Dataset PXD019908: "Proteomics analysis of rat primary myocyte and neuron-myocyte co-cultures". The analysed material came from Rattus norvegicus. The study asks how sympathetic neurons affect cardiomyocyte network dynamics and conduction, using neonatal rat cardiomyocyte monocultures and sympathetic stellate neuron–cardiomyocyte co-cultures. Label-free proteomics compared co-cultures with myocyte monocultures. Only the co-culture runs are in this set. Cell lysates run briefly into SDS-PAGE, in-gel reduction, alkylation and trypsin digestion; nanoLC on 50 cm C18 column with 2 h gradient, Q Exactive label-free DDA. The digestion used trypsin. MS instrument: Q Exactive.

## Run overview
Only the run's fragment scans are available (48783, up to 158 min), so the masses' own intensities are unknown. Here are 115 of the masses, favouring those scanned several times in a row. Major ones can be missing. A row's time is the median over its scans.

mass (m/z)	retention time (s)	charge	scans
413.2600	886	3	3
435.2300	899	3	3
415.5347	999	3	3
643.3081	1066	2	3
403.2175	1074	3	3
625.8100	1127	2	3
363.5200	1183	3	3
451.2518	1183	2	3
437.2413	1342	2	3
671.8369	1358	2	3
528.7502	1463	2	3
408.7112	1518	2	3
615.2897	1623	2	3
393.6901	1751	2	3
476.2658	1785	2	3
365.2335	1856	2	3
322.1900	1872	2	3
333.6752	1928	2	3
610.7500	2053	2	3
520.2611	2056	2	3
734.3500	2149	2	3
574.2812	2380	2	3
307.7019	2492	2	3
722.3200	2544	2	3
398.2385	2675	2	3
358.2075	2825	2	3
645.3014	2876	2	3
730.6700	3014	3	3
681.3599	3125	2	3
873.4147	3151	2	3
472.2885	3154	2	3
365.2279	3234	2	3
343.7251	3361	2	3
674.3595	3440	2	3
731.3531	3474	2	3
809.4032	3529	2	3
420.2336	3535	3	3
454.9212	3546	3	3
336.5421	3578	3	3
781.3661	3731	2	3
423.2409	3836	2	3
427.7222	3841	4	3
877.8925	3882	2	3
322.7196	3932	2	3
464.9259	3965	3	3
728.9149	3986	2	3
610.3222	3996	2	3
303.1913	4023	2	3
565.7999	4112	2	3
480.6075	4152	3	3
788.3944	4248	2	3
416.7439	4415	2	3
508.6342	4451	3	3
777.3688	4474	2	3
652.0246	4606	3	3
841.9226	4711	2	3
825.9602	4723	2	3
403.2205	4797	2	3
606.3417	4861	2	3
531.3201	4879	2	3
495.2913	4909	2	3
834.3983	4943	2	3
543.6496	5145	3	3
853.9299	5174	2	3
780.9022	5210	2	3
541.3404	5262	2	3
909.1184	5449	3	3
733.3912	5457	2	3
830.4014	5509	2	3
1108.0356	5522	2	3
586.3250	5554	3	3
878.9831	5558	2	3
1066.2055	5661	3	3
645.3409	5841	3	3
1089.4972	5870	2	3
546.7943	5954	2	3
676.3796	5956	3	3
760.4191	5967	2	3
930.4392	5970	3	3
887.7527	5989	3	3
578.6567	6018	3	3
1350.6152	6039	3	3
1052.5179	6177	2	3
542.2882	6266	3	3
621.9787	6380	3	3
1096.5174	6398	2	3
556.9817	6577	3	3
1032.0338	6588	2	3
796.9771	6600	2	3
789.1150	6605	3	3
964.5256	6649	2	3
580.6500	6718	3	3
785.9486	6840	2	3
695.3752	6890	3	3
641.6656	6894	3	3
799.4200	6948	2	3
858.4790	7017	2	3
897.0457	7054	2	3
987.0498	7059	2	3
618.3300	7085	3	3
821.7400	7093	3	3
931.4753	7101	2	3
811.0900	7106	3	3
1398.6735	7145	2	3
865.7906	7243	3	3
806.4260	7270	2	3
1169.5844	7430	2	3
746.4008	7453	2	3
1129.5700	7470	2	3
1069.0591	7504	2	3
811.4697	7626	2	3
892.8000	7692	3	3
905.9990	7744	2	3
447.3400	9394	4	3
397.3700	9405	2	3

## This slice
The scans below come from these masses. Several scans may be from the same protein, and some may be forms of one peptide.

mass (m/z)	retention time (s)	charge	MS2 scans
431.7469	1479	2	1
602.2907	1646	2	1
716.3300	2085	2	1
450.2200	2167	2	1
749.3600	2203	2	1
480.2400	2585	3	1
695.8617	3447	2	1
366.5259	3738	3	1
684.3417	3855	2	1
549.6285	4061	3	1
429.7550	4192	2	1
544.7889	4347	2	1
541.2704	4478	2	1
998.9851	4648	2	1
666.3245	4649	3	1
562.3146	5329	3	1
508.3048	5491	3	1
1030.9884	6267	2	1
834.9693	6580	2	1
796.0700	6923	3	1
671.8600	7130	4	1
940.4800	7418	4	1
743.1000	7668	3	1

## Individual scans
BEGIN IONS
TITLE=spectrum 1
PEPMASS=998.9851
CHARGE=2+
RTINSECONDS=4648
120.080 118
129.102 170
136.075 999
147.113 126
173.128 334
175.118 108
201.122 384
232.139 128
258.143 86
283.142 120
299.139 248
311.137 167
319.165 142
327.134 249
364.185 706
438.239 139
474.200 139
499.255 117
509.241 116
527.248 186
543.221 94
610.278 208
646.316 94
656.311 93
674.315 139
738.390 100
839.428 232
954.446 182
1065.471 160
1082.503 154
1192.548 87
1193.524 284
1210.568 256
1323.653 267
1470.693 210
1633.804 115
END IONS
Proposed sequence: SLYYFIQQDTKGDYQK
Probability: 99%
Ions assigned: 147.11 y1 +K, 438.24 y3 +YQ, 610.28 y5 +GD, 738.39 y6 +K, 839.43 y7 +T, 954.45 y8 +D, 1082.50 y9 +Q, 1210.57 y10 +Q, 1323.65 y11 +I, 1470.69 y12 +F, 1633.80 y13 +Y, 201.12 b2 +SL, 364.19 b3 +Y, 527.25 b4 +Y, 674.32 b5 +F, 129.10 y1-H2O, 258.14 y2-NH3, 1065.47 y9-NH3, 1192.55 y10-H2O, 1193.52 y10-NH3, 509.24 b4-H2O, 656.31 b5-H2O, 173.13 a2, 499.26 a4, 283.14 int. YF-CO, 299.14 int. YY-CO, 311.14 int. YF, 327.13 int. YY, 474.20 int. YYF, 120.08 imm(F), 136.08 imm(Y)

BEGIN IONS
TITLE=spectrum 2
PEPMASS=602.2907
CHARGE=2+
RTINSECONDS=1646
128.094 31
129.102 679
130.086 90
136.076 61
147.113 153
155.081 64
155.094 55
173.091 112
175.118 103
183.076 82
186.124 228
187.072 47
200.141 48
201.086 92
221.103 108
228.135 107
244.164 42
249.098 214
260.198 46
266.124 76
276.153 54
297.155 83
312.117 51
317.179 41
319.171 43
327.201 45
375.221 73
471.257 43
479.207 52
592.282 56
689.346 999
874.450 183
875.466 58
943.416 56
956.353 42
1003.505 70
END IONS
Proposed sequence: EAEGKPLC[Carbamidomethyl]SGR
Probability: 99%
Ions assigned: 175.12 y1 +R, 319.17 y3 +SG, 479.21 y4 +C[Carbamidomethyl], 592.28 y5 +L, 689.35 y6 +P, 874.45 y8 +GK, 1003.51 y9 +E, 201.09 b2 +EA, 183.08 b2-H2O, 312.12 b3-H2O, 173.09 a2, 186.12 int. GK, 187.07 int. EG

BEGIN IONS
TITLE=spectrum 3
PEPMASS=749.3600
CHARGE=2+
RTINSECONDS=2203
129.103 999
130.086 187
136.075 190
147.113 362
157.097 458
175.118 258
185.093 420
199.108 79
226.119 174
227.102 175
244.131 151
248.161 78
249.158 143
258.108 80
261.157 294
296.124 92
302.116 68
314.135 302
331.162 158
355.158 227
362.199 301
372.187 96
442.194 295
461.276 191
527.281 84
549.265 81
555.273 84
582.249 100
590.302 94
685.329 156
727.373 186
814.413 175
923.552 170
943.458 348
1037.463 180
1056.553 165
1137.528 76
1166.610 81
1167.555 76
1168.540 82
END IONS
Proposed sequence: SPEQIESHEVTNK
Probability: 99%
Ions assigned: 147.11 y1 +K, 261.16 y2 +N, 362.20 y3 +T, 461.28 y4 +V, 727.37 y6 +HE, 814.41 y7 +S, 943.46 y8 +E, 185.09 b2 +SP, 314.14 b3 +E, 442.19 b4 +Q, 555.27 b5 +I, 1037.46 b9, 129.10 y1-H2O, 130.09 y1-NH3, 244.13 y2-NH3, 1167.56 y10-NH3, 296.12 b3-H2O, 157.10 a2, 527.28 a5, 199.11 int. PE-CO, 227.10 int. PE, 258.11 int. EQ

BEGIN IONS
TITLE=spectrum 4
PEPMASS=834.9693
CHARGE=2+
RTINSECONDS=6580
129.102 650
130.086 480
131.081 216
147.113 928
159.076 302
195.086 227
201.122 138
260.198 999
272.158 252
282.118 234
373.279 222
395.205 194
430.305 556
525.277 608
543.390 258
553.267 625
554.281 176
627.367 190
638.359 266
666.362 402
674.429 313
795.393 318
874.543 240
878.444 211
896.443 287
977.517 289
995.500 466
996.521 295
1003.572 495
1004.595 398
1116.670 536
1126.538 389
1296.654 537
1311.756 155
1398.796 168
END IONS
Proposed sequence: SALSGHLETVMLGLLK
Probability: 99%
Ions assigned: 147.11 y1 +K, 260.20 y2 +L, 373.28 y3 +L, 430.31 y4 +G, 543.39 y5 +L, 674.43 y6 +M, 874.54 y8 +TV, 1003.57 y9 +E, 1116.67 y10 +L, 627.37 y11(2+) +H, 159.08 b2 +SA, 272.16 b3 +L, 553.27 b6 +SGH, 666.36 b7 +L, 795.39 b8 +E, 896.44 b9 +T, 995.50 b10 +V, 1126.54 b11 +M, 1296.65 b13 +LG, 129.10 y1-H2O, 130.09 y1-NH3, 878.44 b9-H2O, 977.52 b10-H2O, 131.08 a2, 525.28 a6, 638.36 a7, 195.09 int. GH, 201.12 int. LS, 282.12 int. SGH, 395.21 int. LSGH

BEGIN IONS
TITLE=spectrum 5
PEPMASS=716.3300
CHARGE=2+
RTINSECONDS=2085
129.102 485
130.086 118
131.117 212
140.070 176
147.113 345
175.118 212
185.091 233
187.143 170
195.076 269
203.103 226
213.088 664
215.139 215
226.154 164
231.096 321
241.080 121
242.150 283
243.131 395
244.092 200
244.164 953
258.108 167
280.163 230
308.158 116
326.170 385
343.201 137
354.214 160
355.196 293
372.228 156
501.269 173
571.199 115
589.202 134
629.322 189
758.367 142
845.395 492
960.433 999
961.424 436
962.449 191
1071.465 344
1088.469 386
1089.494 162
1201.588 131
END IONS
Proposed sequence: ETLQDSEQEQPK
Probability: 99%
Ions assigned: 147.11 y1 +K, 244.16 y2 +P, 372.23 y3 +Q, 501.27 y4 +E, 629.32 y5 +Q, 758.37 y6 +E, 845.40 y7 +S, 960.43 y8 +D, 1088.47 y9 +Q, 1201.59 y10 +L, 231.10 b2 +ET, 129.10 y1-H2O, 130.09 y1-NH3, 226.15 y2-H2O, 354.21 y3-H2O, 355.20 y3-NH3, 1071.47 y9-NH3, 213.09 b2-H2O, 326.17 b3-H2O, 203.10 a2, 187.14 int. TL-CO, 215.14 int. TL, 242.15 int. LQ, 244.09 int. QD, 258.11 int. EQ

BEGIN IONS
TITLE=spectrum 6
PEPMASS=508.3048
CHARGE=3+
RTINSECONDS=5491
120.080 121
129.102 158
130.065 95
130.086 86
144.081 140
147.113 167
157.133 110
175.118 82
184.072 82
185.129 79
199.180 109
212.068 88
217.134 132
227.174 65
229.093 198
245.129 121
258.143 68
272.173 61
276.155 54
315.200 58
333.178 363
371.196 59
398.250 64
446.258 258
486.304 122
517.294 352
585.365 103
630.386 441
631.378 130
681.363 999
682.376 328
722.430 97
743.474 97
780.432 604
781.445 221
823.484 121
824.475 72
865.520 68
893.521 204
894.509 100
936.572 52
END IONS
Proposed sequence: AGLRPADVILAIGEK
Probability: 90%
Ions assigned: 147.11 y1 +K, 276.16 y2 +E, 333.18 y3 +G, 446.26 y4 +I, 517.29 y5 +A, 630.39 y6 +L, 743.47 y7 +I, 398.25 b4, 681.36 b7 +PAD, 780.43 b8 +V, 893.52 b9 +I, 129.10 y1-H2O, 130.09 y1-NH3, 258.14 y2-H2O, 865.52 a9, 157.13 int. LA-CO, 185.13 int. LA, 199.18 int. IL-CO, 227.17 int. IL

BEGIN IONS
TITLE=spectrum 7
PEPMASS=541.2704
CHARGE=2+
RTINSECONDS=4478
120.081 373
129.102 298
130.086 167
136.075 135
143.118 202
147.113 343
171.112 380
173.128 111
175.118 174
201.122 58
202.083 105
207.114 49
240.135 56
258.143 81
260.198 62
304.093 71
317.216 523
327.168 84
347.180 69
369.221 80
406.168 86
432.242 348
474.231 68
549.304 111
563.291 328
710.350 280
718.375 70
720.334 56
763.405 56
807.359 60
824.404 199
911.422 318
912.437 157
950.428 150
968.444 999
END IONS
Proposed sequence: IGSNFMDGLK
Probability: 99%
Ions assigned: 147.11 y1 +K, 260.20 y2 +L, 317.22 y3 +G, 432.24 y4 +D, 710.35 y6 +FM, 911.42 y8 +SN, 968.44 y9 +G, 171.11 b2 +IG, 258.14 b3 +S, 129.10 y1-H2O, 130.09 y1-NH3, 807.36 y7-NH3, 950.43 y9-H2O, 240.14 b3-H2O, 143.12 a2, 202.08 int. SN, 304.09 int. MDG, 406.17 int. GSNF, 120.08 imm(F)

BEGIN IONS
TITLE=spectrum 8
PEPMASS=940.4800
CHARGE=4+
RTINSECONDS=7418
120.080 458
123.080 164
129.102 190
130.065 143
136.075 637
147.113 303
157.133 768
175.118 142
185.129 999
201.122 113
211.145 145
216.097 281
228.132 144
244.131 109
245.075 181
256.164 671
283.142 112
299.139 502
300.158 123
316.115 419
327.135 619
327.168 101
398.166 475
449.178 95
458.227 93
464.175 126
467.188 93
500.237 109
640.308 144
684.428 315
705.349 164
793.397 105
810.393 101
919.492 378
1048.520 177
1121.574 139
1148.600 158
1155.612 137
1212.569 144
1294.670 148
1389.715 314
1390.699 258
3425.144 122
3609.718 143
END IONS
Proposed sequence: ALALDEAVSQSAQIAEFHDKIEPMLETLENLSSR selected as M+3
Probability: 55%
Ions assigned: 175.12 y1 +R, 705.35 y6, 919.49 y8 +TL, 1048.52 y9 +E, 1389.72 y12 +PML, 185.13 b2 +AL, 256.16 b3 +A, 157.13 a2, 316.12 int. DEA, 120.08 imm(F)

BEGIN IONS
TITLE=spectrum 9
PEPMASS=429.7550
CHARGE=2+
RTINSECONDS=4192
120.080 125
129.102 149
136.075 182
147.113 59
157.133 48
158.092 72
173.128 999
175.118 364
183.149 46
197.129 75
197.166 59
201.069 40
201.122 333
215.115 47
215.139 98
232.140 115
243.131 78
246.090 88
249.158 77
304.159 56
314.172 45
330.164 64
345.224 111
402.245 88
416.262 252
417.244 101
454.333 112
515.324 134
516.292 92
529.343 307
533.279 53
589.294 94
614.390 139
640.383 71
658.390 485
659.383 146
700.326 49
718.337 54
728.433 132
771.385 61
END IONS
Proposed sequence: SLELAIGR
Probability: 99%
Ions assigned: 175.12 y1 +R, 232.14 y2 +G, 345.22 y3 +I, 416.26 y4 +A, 529.34 y5 +L, 658.39 y6 +E, 201.12 b2 +SL, 330.16 b3 +E, 158.09 y1-NH3, 215.12 y2-NH3, 640.38 y6-H2O, 173.13 a2, 215.14 int. LE-CO, 243.13 int. LE, 314.17 int. ELA
Looks chimeric with: KLVIIEGDLER (3+, m/z 428.92): 304.16 y2, 417.24 y3, 454.33 b4, 589.29 y5, 718.34 y6

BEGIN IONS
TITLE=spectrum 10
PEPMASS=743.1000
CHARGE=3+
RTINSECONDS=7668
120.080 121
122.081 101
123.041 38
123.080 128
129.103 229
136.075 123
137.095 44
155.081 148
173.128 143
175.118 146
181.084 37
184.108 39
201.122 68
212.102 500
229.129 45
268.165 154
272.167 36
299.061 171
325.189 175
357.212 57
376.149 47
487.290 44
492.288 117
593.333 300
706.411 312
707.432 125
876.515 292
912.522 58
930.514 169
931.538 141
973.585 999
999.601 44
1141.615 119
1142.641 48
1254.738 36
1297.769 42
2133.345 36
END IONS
Proposed sequence: LKDPYITVPNLPGILTGFIR
Probability: 90%
Ions assigned: 175.12 y1 +R, 492.29 y4 +GFI, 593.33 y5 +T, 706.41 y6 +L, 876.52 y8 +GI, 973.59 y9 +P, 487.29 y9(2+), 1297.77 y12 +PNL, 357.21 b3 +LKD, 930.51 b8, 1141.62 b10 +PN, 912.52 b8-H2O, 155.08 int. PG, 173.13 int. TV-CO, 184.11 int. PN-CO, 201.12 int. TV, 212.10 int. PN, 268.17 int. LPG, 376.15 int. DPY, 120.08 imm(F), 136.08 imm(Y)

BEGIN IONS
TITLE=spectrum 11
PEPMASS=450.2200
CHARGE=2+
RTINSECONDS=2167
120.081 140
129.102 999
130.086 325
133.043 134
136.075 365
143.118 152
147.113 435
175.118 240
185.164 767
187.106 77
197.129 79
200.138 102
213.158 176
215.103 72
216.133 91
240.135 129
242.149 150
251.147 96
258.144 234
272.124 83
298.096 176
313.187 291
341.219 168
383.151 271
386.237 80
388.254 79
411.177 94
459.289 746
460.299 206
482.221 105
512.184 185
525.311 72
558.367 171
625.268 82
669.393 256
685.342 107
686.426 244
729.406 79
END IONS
Proposed sequence: [Formyl]-SVC[Carbamidomethyl]HLQK
Probability: 90%
Ions assigned: 147.11 y1 +K, 388.25 y3 +LQ, 525.31 y4 +H, 685.34 y5 +C[Carbamidomethyl], 215.10 b2 +[Formyl]-SV, 512.18 b4 +C[Carbamidomethyl]H, 625.27 b5 +L, 129.10 y1-H2O, 130.09 y1-NH3, 258.14 y2-NH3, 187.11 a2, 411.18 int. C[Carbamidomethyl]HL, 133.04 imm(C(cam))

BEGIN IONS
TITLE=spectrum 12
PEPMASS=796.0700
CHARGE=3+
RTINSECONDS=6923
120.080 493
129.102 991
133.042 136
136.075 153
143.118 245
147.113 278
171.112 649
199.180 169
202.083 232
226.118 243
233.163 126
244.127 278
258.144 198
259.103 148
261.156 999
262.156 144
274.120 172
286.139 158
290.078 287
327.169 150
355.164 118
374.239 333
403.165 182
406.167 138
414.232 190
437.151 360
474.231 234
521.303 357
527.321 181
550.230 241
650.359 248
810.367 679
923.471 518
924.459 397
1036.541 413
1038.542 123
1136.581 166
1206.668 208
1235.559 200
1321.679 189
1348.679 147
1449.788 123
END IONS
Proposed sequence: IGSNFMDGLKDGIILC[Carbamidomethyl]EFINK selected as M+2
Probability: 95%
Ions assigned: 147.11 y1 +K, 261.16 y2 +N, 374.24 y3 +I, 521.30 y4 +F, 650.36 y5 +E, 810.37 y6 +C[Carbamidomethyl], 923.47 y7 +L, 1036.54 y8 +I, 1206.67 y10 +GI, 1321.68 y11 +D, 1449.79 y12 +K, 171.11 b2 +IG, 258.14 b3 +S, 1235.56 b12, 1348.68 b13 +I, 129.10 y1-H2O, 244.13 y2-NH3, 924.46 y16-H2O(2+), 355.16 b4-NH3, 143.12 a2, 202.08 int. SN, 259.10 int. GSN, 274.12 int. LC[Carbamidomethyl], 286.14 int. DGL, 290.08 int. C[Carbamidomethyl]E, 403.17 int. LC[Carbamidomethyl]E, 414.23 int. DGLK, 437.15 int. C[Carbamidomethyl]EF, 550.23 int. LC[Carbamidomethyl]EF, 120.08 imm(F), 133.04 imm(C(cam))

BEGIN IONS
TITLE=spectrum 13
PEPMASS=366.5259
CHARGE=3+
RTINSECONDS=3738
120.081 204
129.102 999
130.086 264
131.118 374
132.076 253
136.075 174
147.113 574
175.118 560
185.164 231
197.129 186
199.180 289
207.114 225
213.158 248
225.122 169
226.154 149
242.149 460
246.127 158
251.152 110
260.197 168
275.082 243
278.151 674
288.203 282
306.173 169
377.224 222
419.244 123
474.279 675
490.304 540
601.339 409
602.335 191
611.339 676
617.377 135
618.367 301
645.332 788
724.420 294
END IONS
Proposed sequence: VNC[Carbamidomethyl]LHWIR
Probability: 99%
Ions assigned: 175.12 y1 +R, 288.20 y2 +I, 474.28 y3 +W, 611.34 y4 +H, 306.17 y4(2+), 724.42 y5 +L

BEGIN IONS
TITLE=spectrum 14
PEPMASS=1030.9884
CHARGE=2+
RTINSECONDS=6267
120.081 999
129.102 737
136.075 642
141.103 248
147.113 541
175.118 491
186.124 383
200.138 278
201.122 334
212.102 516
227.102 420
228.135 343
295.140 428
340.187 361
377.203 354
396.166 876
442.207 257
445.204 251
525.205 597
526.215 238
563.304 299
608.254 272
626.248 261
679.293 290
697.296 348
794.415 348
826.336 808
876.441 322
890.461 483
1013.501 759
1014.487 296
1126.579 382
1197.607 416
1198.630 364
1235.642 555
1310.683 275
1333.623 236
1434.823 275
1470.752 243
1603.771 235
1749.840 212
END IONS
Proposed sequence: Q[Ammonia-loss]FHETAEPISDFLSVTEK
Probability: 40%
Ions assigned: 147.11 y1 +K, 377.20 y3 +TE, 563.30 y5 +SV, 1235.64 y11, 396.17 b3 +Q[Ammonia-loss]FH, 525.21 b4 +E, 697.30 b6 +TA, 826.34 b7 +E, 129.10 y1-H2O, 340.19 int. EPI, 120.08 imm(F)

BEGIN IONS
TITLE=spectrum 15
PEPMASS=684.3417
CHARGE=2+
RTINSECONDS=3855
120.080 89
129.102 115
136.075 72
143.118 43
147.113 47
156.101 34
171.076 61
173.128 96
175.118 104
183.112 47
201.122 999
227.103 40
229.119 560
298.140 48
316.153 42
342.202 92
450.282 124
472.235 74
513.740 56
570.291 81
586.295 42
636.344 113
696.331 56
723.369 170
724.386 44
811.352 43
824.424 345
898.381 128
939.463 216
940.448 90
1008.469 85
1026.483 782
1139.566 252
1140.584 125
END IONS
Proposed sequence: DIISDTSGEFRK
Probability: 99%
Ions assigned: 147.11 y1 +K, 450.28 y3 +FR, 636.34 y5 +GE, 723.37 y6 +S, 824.42 y7 +T, 939.46 y8 +D, 1026.48 y9 +S, 513.74 y9(2+), 1139.57 y10 +I, 570.29 y10(2+), 229.12 b2 +DI, 342.20 b3 +I, 129.10 y1-H2O, 1008.47 y9-H2O, 201.12 a2, 120.08 imm(F)

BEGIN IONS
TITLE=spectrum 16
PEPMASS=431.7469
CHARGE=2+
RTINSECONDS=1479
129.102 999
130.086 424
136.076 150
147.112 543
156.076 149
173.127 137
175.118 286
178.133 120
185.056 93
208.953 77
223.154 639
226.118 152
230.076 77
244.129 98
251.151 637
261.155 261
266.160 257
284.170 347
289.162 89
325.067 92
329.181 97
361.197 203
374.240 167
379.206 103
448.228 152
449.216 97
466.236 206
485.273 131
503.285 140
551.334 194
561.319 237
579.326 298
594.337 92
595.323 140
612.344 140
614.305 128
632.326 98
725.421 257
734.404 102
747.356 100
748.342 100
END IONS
Proposed sequence: HLQSLHK
Probability: 99%
Ions assigned: 147.11 y1 +K, 284.17 y2 +H, 612.34 y5 +QSL, 725.42 y6 +L, 251.15 b2 +HL, 379.21 b3 +Q, 466.24 b4 +S, 579.33 b5 +L, 129.10 y1-H2O, 130.09 y1-NH3, 266.16 y2-H2O, 594.34 y5-H2O, 595.32 y5-NH3, 361.20 b3-H2O, 448.23 b4-H2O, 449.22 b4-NH3, 561.32 b5-H2O, 223.15 a2, 329.18 int. LQS

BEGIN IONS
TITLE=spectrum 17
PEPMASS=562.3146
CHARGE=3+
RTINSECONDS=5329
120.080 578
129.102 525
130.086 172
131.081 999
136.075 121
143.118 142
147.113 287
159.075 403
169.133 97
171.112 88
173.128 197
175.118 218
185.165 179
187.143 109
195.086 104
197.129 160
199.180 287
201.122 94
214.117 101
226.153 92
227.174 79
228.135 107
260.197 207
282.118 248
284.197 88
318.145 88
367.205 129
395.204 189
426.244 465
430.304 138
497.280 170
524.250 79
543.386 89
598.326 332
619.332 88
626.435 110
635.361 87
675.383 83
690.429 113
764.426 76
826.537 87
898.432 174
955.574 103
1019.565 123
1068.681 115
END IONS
Relative to scan 4, this peptide measures about 16.00 Da heavier. Recurring here: that scan's b2, y1, y2, y4 and y5. Moved by the same mass, divided by the ion's charge: that scan's y6 to 690.43, y9 to 1019.57, y11(2+) to 635.36.
Proposed sequence: SALSGHLETVM[Oxidation]LGLLK
Probability: 99%
Ions assigned: 147.11 y1 +K, 260.20 y2 +L, 187.14 y3(2+) +L, 430.30 y4 +G, 543.39 y5 +L, 690.43 y6 +M[Oxidation], 1019.57 y9 +ETV, 635.36 y11(2+) +HL, 159.08 b2 +SA, 129.10 y1-H2O, 130.09 y1-NH3, 826.54 y8-CH4SO, 131.08 a2, 282.12 int. SGH, 284.20 int. LGL, 318.15 int. M[Oxidation]LG, 395.20 int. LSGH

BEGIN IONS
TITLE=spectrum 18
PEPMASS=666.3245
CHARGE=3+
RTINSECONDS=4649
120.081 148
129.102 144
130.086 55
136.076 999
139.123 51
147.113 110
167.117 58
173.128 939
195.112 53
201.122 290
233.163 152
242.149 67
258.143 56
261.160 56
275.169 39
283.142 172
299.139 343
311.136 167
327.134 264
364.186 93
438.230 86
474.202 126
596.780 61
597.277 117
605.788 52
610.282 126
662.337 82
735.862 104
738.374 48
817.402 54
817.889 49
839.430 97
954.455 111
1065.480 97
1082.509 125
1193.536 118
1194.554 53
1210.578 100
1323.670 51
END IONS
Same neutral mass as scan 1, in a different charge state and at about the same time. Shared peaks include scan 1's y3, y5, y6, y7, y8, y9, y10 and y11.
Proposed sequence: SLYYFIQQDTKGDYQK
Probability: 99%
Ions assigned: 147.11 y1 +K, 275.17 y2 +Q, 438.23 y3 +Y, 610.28 y5 +GD, 738.37 y6 +K, 839.43 y7 +T, 954.46 y8 +D, 1082.51 y9 +Q, 1210.58 y10 +Q, 605.79 y10(2+), 1323.67 y11 +I, 662.34 y11(2+), 735.86 y12(2+) +F, 817.40 y13(2+) +Y, 201.12 b2 +SL, 364.19 b3 +Y, 129.10 y1-H2O, 130.09 y1-NH3, 258.14 y2-NH3, 1065.48 y9-NH3, 1193.54 y10-NH3, 596.78 y10-H2O(2+), 597.28 y10-NH3(2+), 173.13 a2, 233.16 int. FI-CO, 242.15 int. IQ, 261.16 int. FI, 283.14 int. YF-CO, 299.14 int. YY-CO, 311.14 int. YF, 327.13 int. YY, 474.20 int. YYF, 120.08 imm(F), 136.08 imm(Y)

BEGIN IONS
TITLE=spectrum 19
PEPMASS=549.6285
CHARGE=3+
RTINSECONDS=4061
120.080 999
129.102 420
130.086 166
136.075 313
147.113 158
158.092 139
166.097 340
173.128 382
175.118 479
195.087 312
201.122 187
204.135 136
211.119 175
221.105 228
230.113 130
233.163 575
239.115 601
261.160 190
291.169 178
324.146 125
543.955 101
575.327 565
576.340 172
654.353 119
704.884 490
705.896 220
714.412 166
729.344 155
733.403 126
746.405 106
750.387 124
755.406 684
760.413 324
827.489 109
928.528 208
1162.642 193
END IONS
Proposed sequence: HTTQSFTLRPVGFR
Probability: 90%
Ions assigned: 175.12 y1 +R, 575.33 y5, 654.35 y11(2+), 704.88 y12(2+) +T, 755.41 y13(2+) +T, 239.12 b2 +HT, 158.09 y1-NH3, 714.41 y6-NH3, 827.49 y7-NH3, 928.53 y8-NH3, 1162.64 y10-NH3, 746.41 y13-H2O(2+), 221.11 b2-H2O, 211.12 a2, 543.96 precursor-NH3(3+), 230.11 int. TQ, 120.08 imm(F)

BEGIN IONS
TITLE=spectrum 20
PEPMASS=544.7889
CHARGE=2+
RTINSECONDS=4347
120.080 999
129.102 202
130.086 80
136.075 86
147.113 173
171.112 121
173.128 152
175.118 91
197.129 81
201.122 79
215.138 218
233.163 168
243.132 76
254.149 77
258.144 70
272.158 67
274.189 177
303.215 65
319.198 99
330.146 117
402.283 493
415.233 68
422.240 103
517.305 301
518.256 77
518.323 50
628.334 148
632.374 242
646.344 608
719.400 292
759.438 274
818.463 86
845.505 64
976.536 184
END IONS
Proposed sequence: [Gln->pyro-Glu]-QAFLEDVRK
Probability: 99%
Ions assigned: 147.11 y1 +K, 303.22 y2 +R, 402.28 y3 +V, 517.31 y4 +D, 646.34 y5 +E, 759.44 y6 +L, 330.15 b3 +[Gln->pyro-Glu]-QAF, 129.10 y1-H2O, 130.09 y1-NH3, 628.33 y5-H2O, 120.08 imm(F)

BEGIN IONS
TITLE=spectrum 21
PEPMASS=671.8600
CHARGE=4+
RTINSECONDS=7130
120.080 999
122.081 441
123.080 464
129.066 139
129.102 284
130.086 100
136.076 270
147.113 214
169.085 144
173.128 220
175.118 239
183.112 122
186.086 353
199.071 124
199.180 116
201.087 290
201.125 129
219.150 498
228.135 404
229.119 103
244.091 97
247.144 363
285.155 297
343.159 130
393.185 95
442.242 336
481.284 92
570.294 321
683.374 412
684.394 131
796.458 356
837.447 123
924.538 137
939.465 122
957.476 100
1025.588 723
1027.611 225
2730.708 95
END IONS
Proposed sequence: VQGLTGSEGQVFVENITQLLQSAHK selected as M+1
Probability: 85%
Ions assigned: 147.11 y1 +K, 442.24 y4 +SAH, 570.29 y5 +Q, 683.37 y6 +L, 796.46 y7 +L, 924.54 y8 +Q, 1025.59 y9 +T, 228.14 b2 +VQ, 285.16 b3 +G, 957.48 b10, 129.10 y1-H2O, 130.09 y1-NH3, 481.28 b5-H2O, 939.47 b10-H2O, 186.09 int. QG, 201.13 int. VE-CO, 219.15 int. VF-CO, 229.12 int. VE, 244.09 int. EN, 247.14 int. VF, 343.16 int. VEN, 120.08 imm(F)

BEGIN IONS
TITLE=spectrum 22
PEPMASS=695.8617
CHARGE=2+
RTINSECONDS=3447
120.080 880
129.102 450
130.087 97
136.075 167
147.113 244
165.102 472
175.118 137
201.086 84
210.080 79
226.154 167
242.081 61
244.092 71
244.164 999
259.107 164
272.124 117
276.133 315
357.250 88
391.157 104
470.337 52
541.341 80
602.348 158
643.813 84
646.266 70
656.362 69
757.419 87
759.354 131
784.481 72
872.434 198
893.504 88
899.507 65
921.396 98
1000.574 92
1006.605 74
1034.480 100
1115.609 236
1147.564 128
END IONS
Proposed sequence: FQDTDGKELLPK
Probability: 99%
Ions assigned: 147.11 y1 +K, 244.16 y2 +P, 357.25 y3 +L, 470.34 y4 +L, 784.48 y7 +GKE, 899.51 y8 +D, 1000.57 y9 +T, 1115.61 y10 +D, 276.13 b2 +FQ, 391.16 b3 +D, 921.40 b8, 1034.48 b9 +L, 1147.56 b10 +L, 129.10 y1-H2O, 130.09 y1-NH3, 226.15 y2-H2O, 259.11 b2-NH3, 244.09 int. QD, 120.08 imm(F)

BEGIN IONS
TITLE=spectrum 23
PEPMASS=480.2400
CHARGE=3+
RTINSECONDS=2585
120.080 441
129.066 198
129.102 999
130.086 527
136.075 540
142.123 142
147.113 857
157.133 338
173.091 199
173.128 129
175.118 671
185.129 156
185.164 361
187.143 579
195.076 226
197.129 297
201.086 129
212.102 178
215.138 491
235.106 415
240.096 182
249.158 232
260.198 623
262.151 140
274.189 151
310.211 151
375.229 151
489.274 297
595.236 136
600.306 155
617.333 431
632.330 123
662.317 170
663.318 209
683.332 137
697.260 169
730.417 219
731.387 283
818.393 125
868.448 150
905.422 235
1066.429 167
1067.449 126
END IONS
Proposed sequence: IAEQEHVQEDLK
Probability: 90%
Ions assigned: 147.11 y1 +K, 260.20 y2 +L, 375.23 y3 +D, 632.33 y5 +QE, 731.39 y6 +V, 868.45 y7 +H, 663.32 y11(2+), 185.13 b2 +IA, 129.10 y1-H2O, 130.09 y1-NH3, 157.13 a2

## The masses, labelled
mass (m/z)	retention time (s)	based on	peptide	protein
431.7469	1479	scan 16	HLQSLHK	Macf1
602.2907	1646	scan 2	EAEGKPLC[Carbamidomethyl]SGR	Itgb5
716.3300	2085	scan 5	ETLQDSEQEQPK	Lrrfip1
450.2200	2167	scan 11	[Formyl]-SVC[Carbamidomethyl]HLQK	Anxa2
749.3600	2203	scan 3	SPEQIESHEVTNK	Lrrfip1
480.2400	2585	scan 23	IAEQEHVQEDLK	Macf1
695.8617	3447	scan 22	FQDTDGKELLPK	Pgd
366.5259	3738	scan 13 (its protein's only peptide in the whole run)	VNC[Carbamidomethyl]LHWIR	Elp2 (rests on one peptide)
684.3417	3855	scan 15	DIISDTSGEFRK	Anxa2
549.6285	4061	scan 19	HTTQSFTLRPVGFR	Itgb5
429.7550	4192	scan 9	SLELAIGR	Cyfip1
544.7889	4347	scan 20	[Gln->pyro-Glu]-QAFLEDVRK	Pgd
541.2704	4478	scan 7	IGSNFMDGLK	Cnn1
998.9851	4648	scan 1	SLYYFIQQDTKGDYQK	Anxa2
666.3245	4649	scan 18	SLYYFIQQDTKGDYQK	Anxa2
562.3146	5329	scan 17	SALSGHLETVM[Oxidation]LGLLK	Anxa2
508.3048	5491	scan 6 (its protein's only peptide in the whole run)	AGLRPADVILAIGEK	Htra2 (rests on one peptide)
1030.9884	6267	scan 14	Q[Ammonia-loss]FHETAEPISDFLSVTEK (only a guess)	Macf1, if the peptide is right
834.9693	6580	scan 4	SALSGHLETVMLGLLK	Anxa2
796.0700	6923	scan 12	IGSNFMDGLKDGIILC[Carbamidomethyl]EFINK selected as M+2	Cnn1
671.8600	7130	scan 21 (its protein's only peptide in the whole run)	VQGLTGSEGQVFVENITQLLQSAHK selected as M+1	Ciapin1 (rests on one peptide)
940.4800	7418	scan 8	ALALDEAVSQSAQIAEFHDKIEPMLETLENLSSR selected as M+3 (uncertain)	Macf1, if the peptide is right
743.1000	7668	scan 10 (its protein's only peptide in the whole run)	LKDPYITVPNLPGILTGFIR	Slc50a1 (rests on one peptide)

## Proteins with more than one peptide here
- Scans 1, 4, 11, 15, 17 and 18: 4 peptides of Annexin A2 (Anxa2, Q07936). These scans cover residues 89-104, 158-169, 221-227 and 314-329 of its 339 residues.
- Scans 2 and 19: 2 peptides of Integrin beta (Itgb5, A0A8I5ZKE8). These scans cover residues 437-450 and 515-525 of its 799 residues.
- Scans 3 and 5: 2 peptides of Leucine-rich repeat flightless-interacting protein 1 (Lrrfip1, Q66HF9). These scans cover residues 260-271 and 328-340 of its 738 residues.
- Scans 7 and 12: 2 peptides of Calponin-1 (Cnn1, Q08290). These scans cover residues 46-66 of its 297 residues.
- Scans 16 and 23: 2 peptides of Microtubule-actin cross-linking factor 1 (Macf1, D3ZHV2). These scans cover residues 678-684 and 1091-1102 of its 5430 residues. Scans 8 and 14 may belong here too.
- Scans 20 and 22: 2 peptides of 6-phosphogluconate dehydrogenase, decarboxylating (Pgd, P85968). These scans cover residues 242-253 and 317-325 of its 483 residues.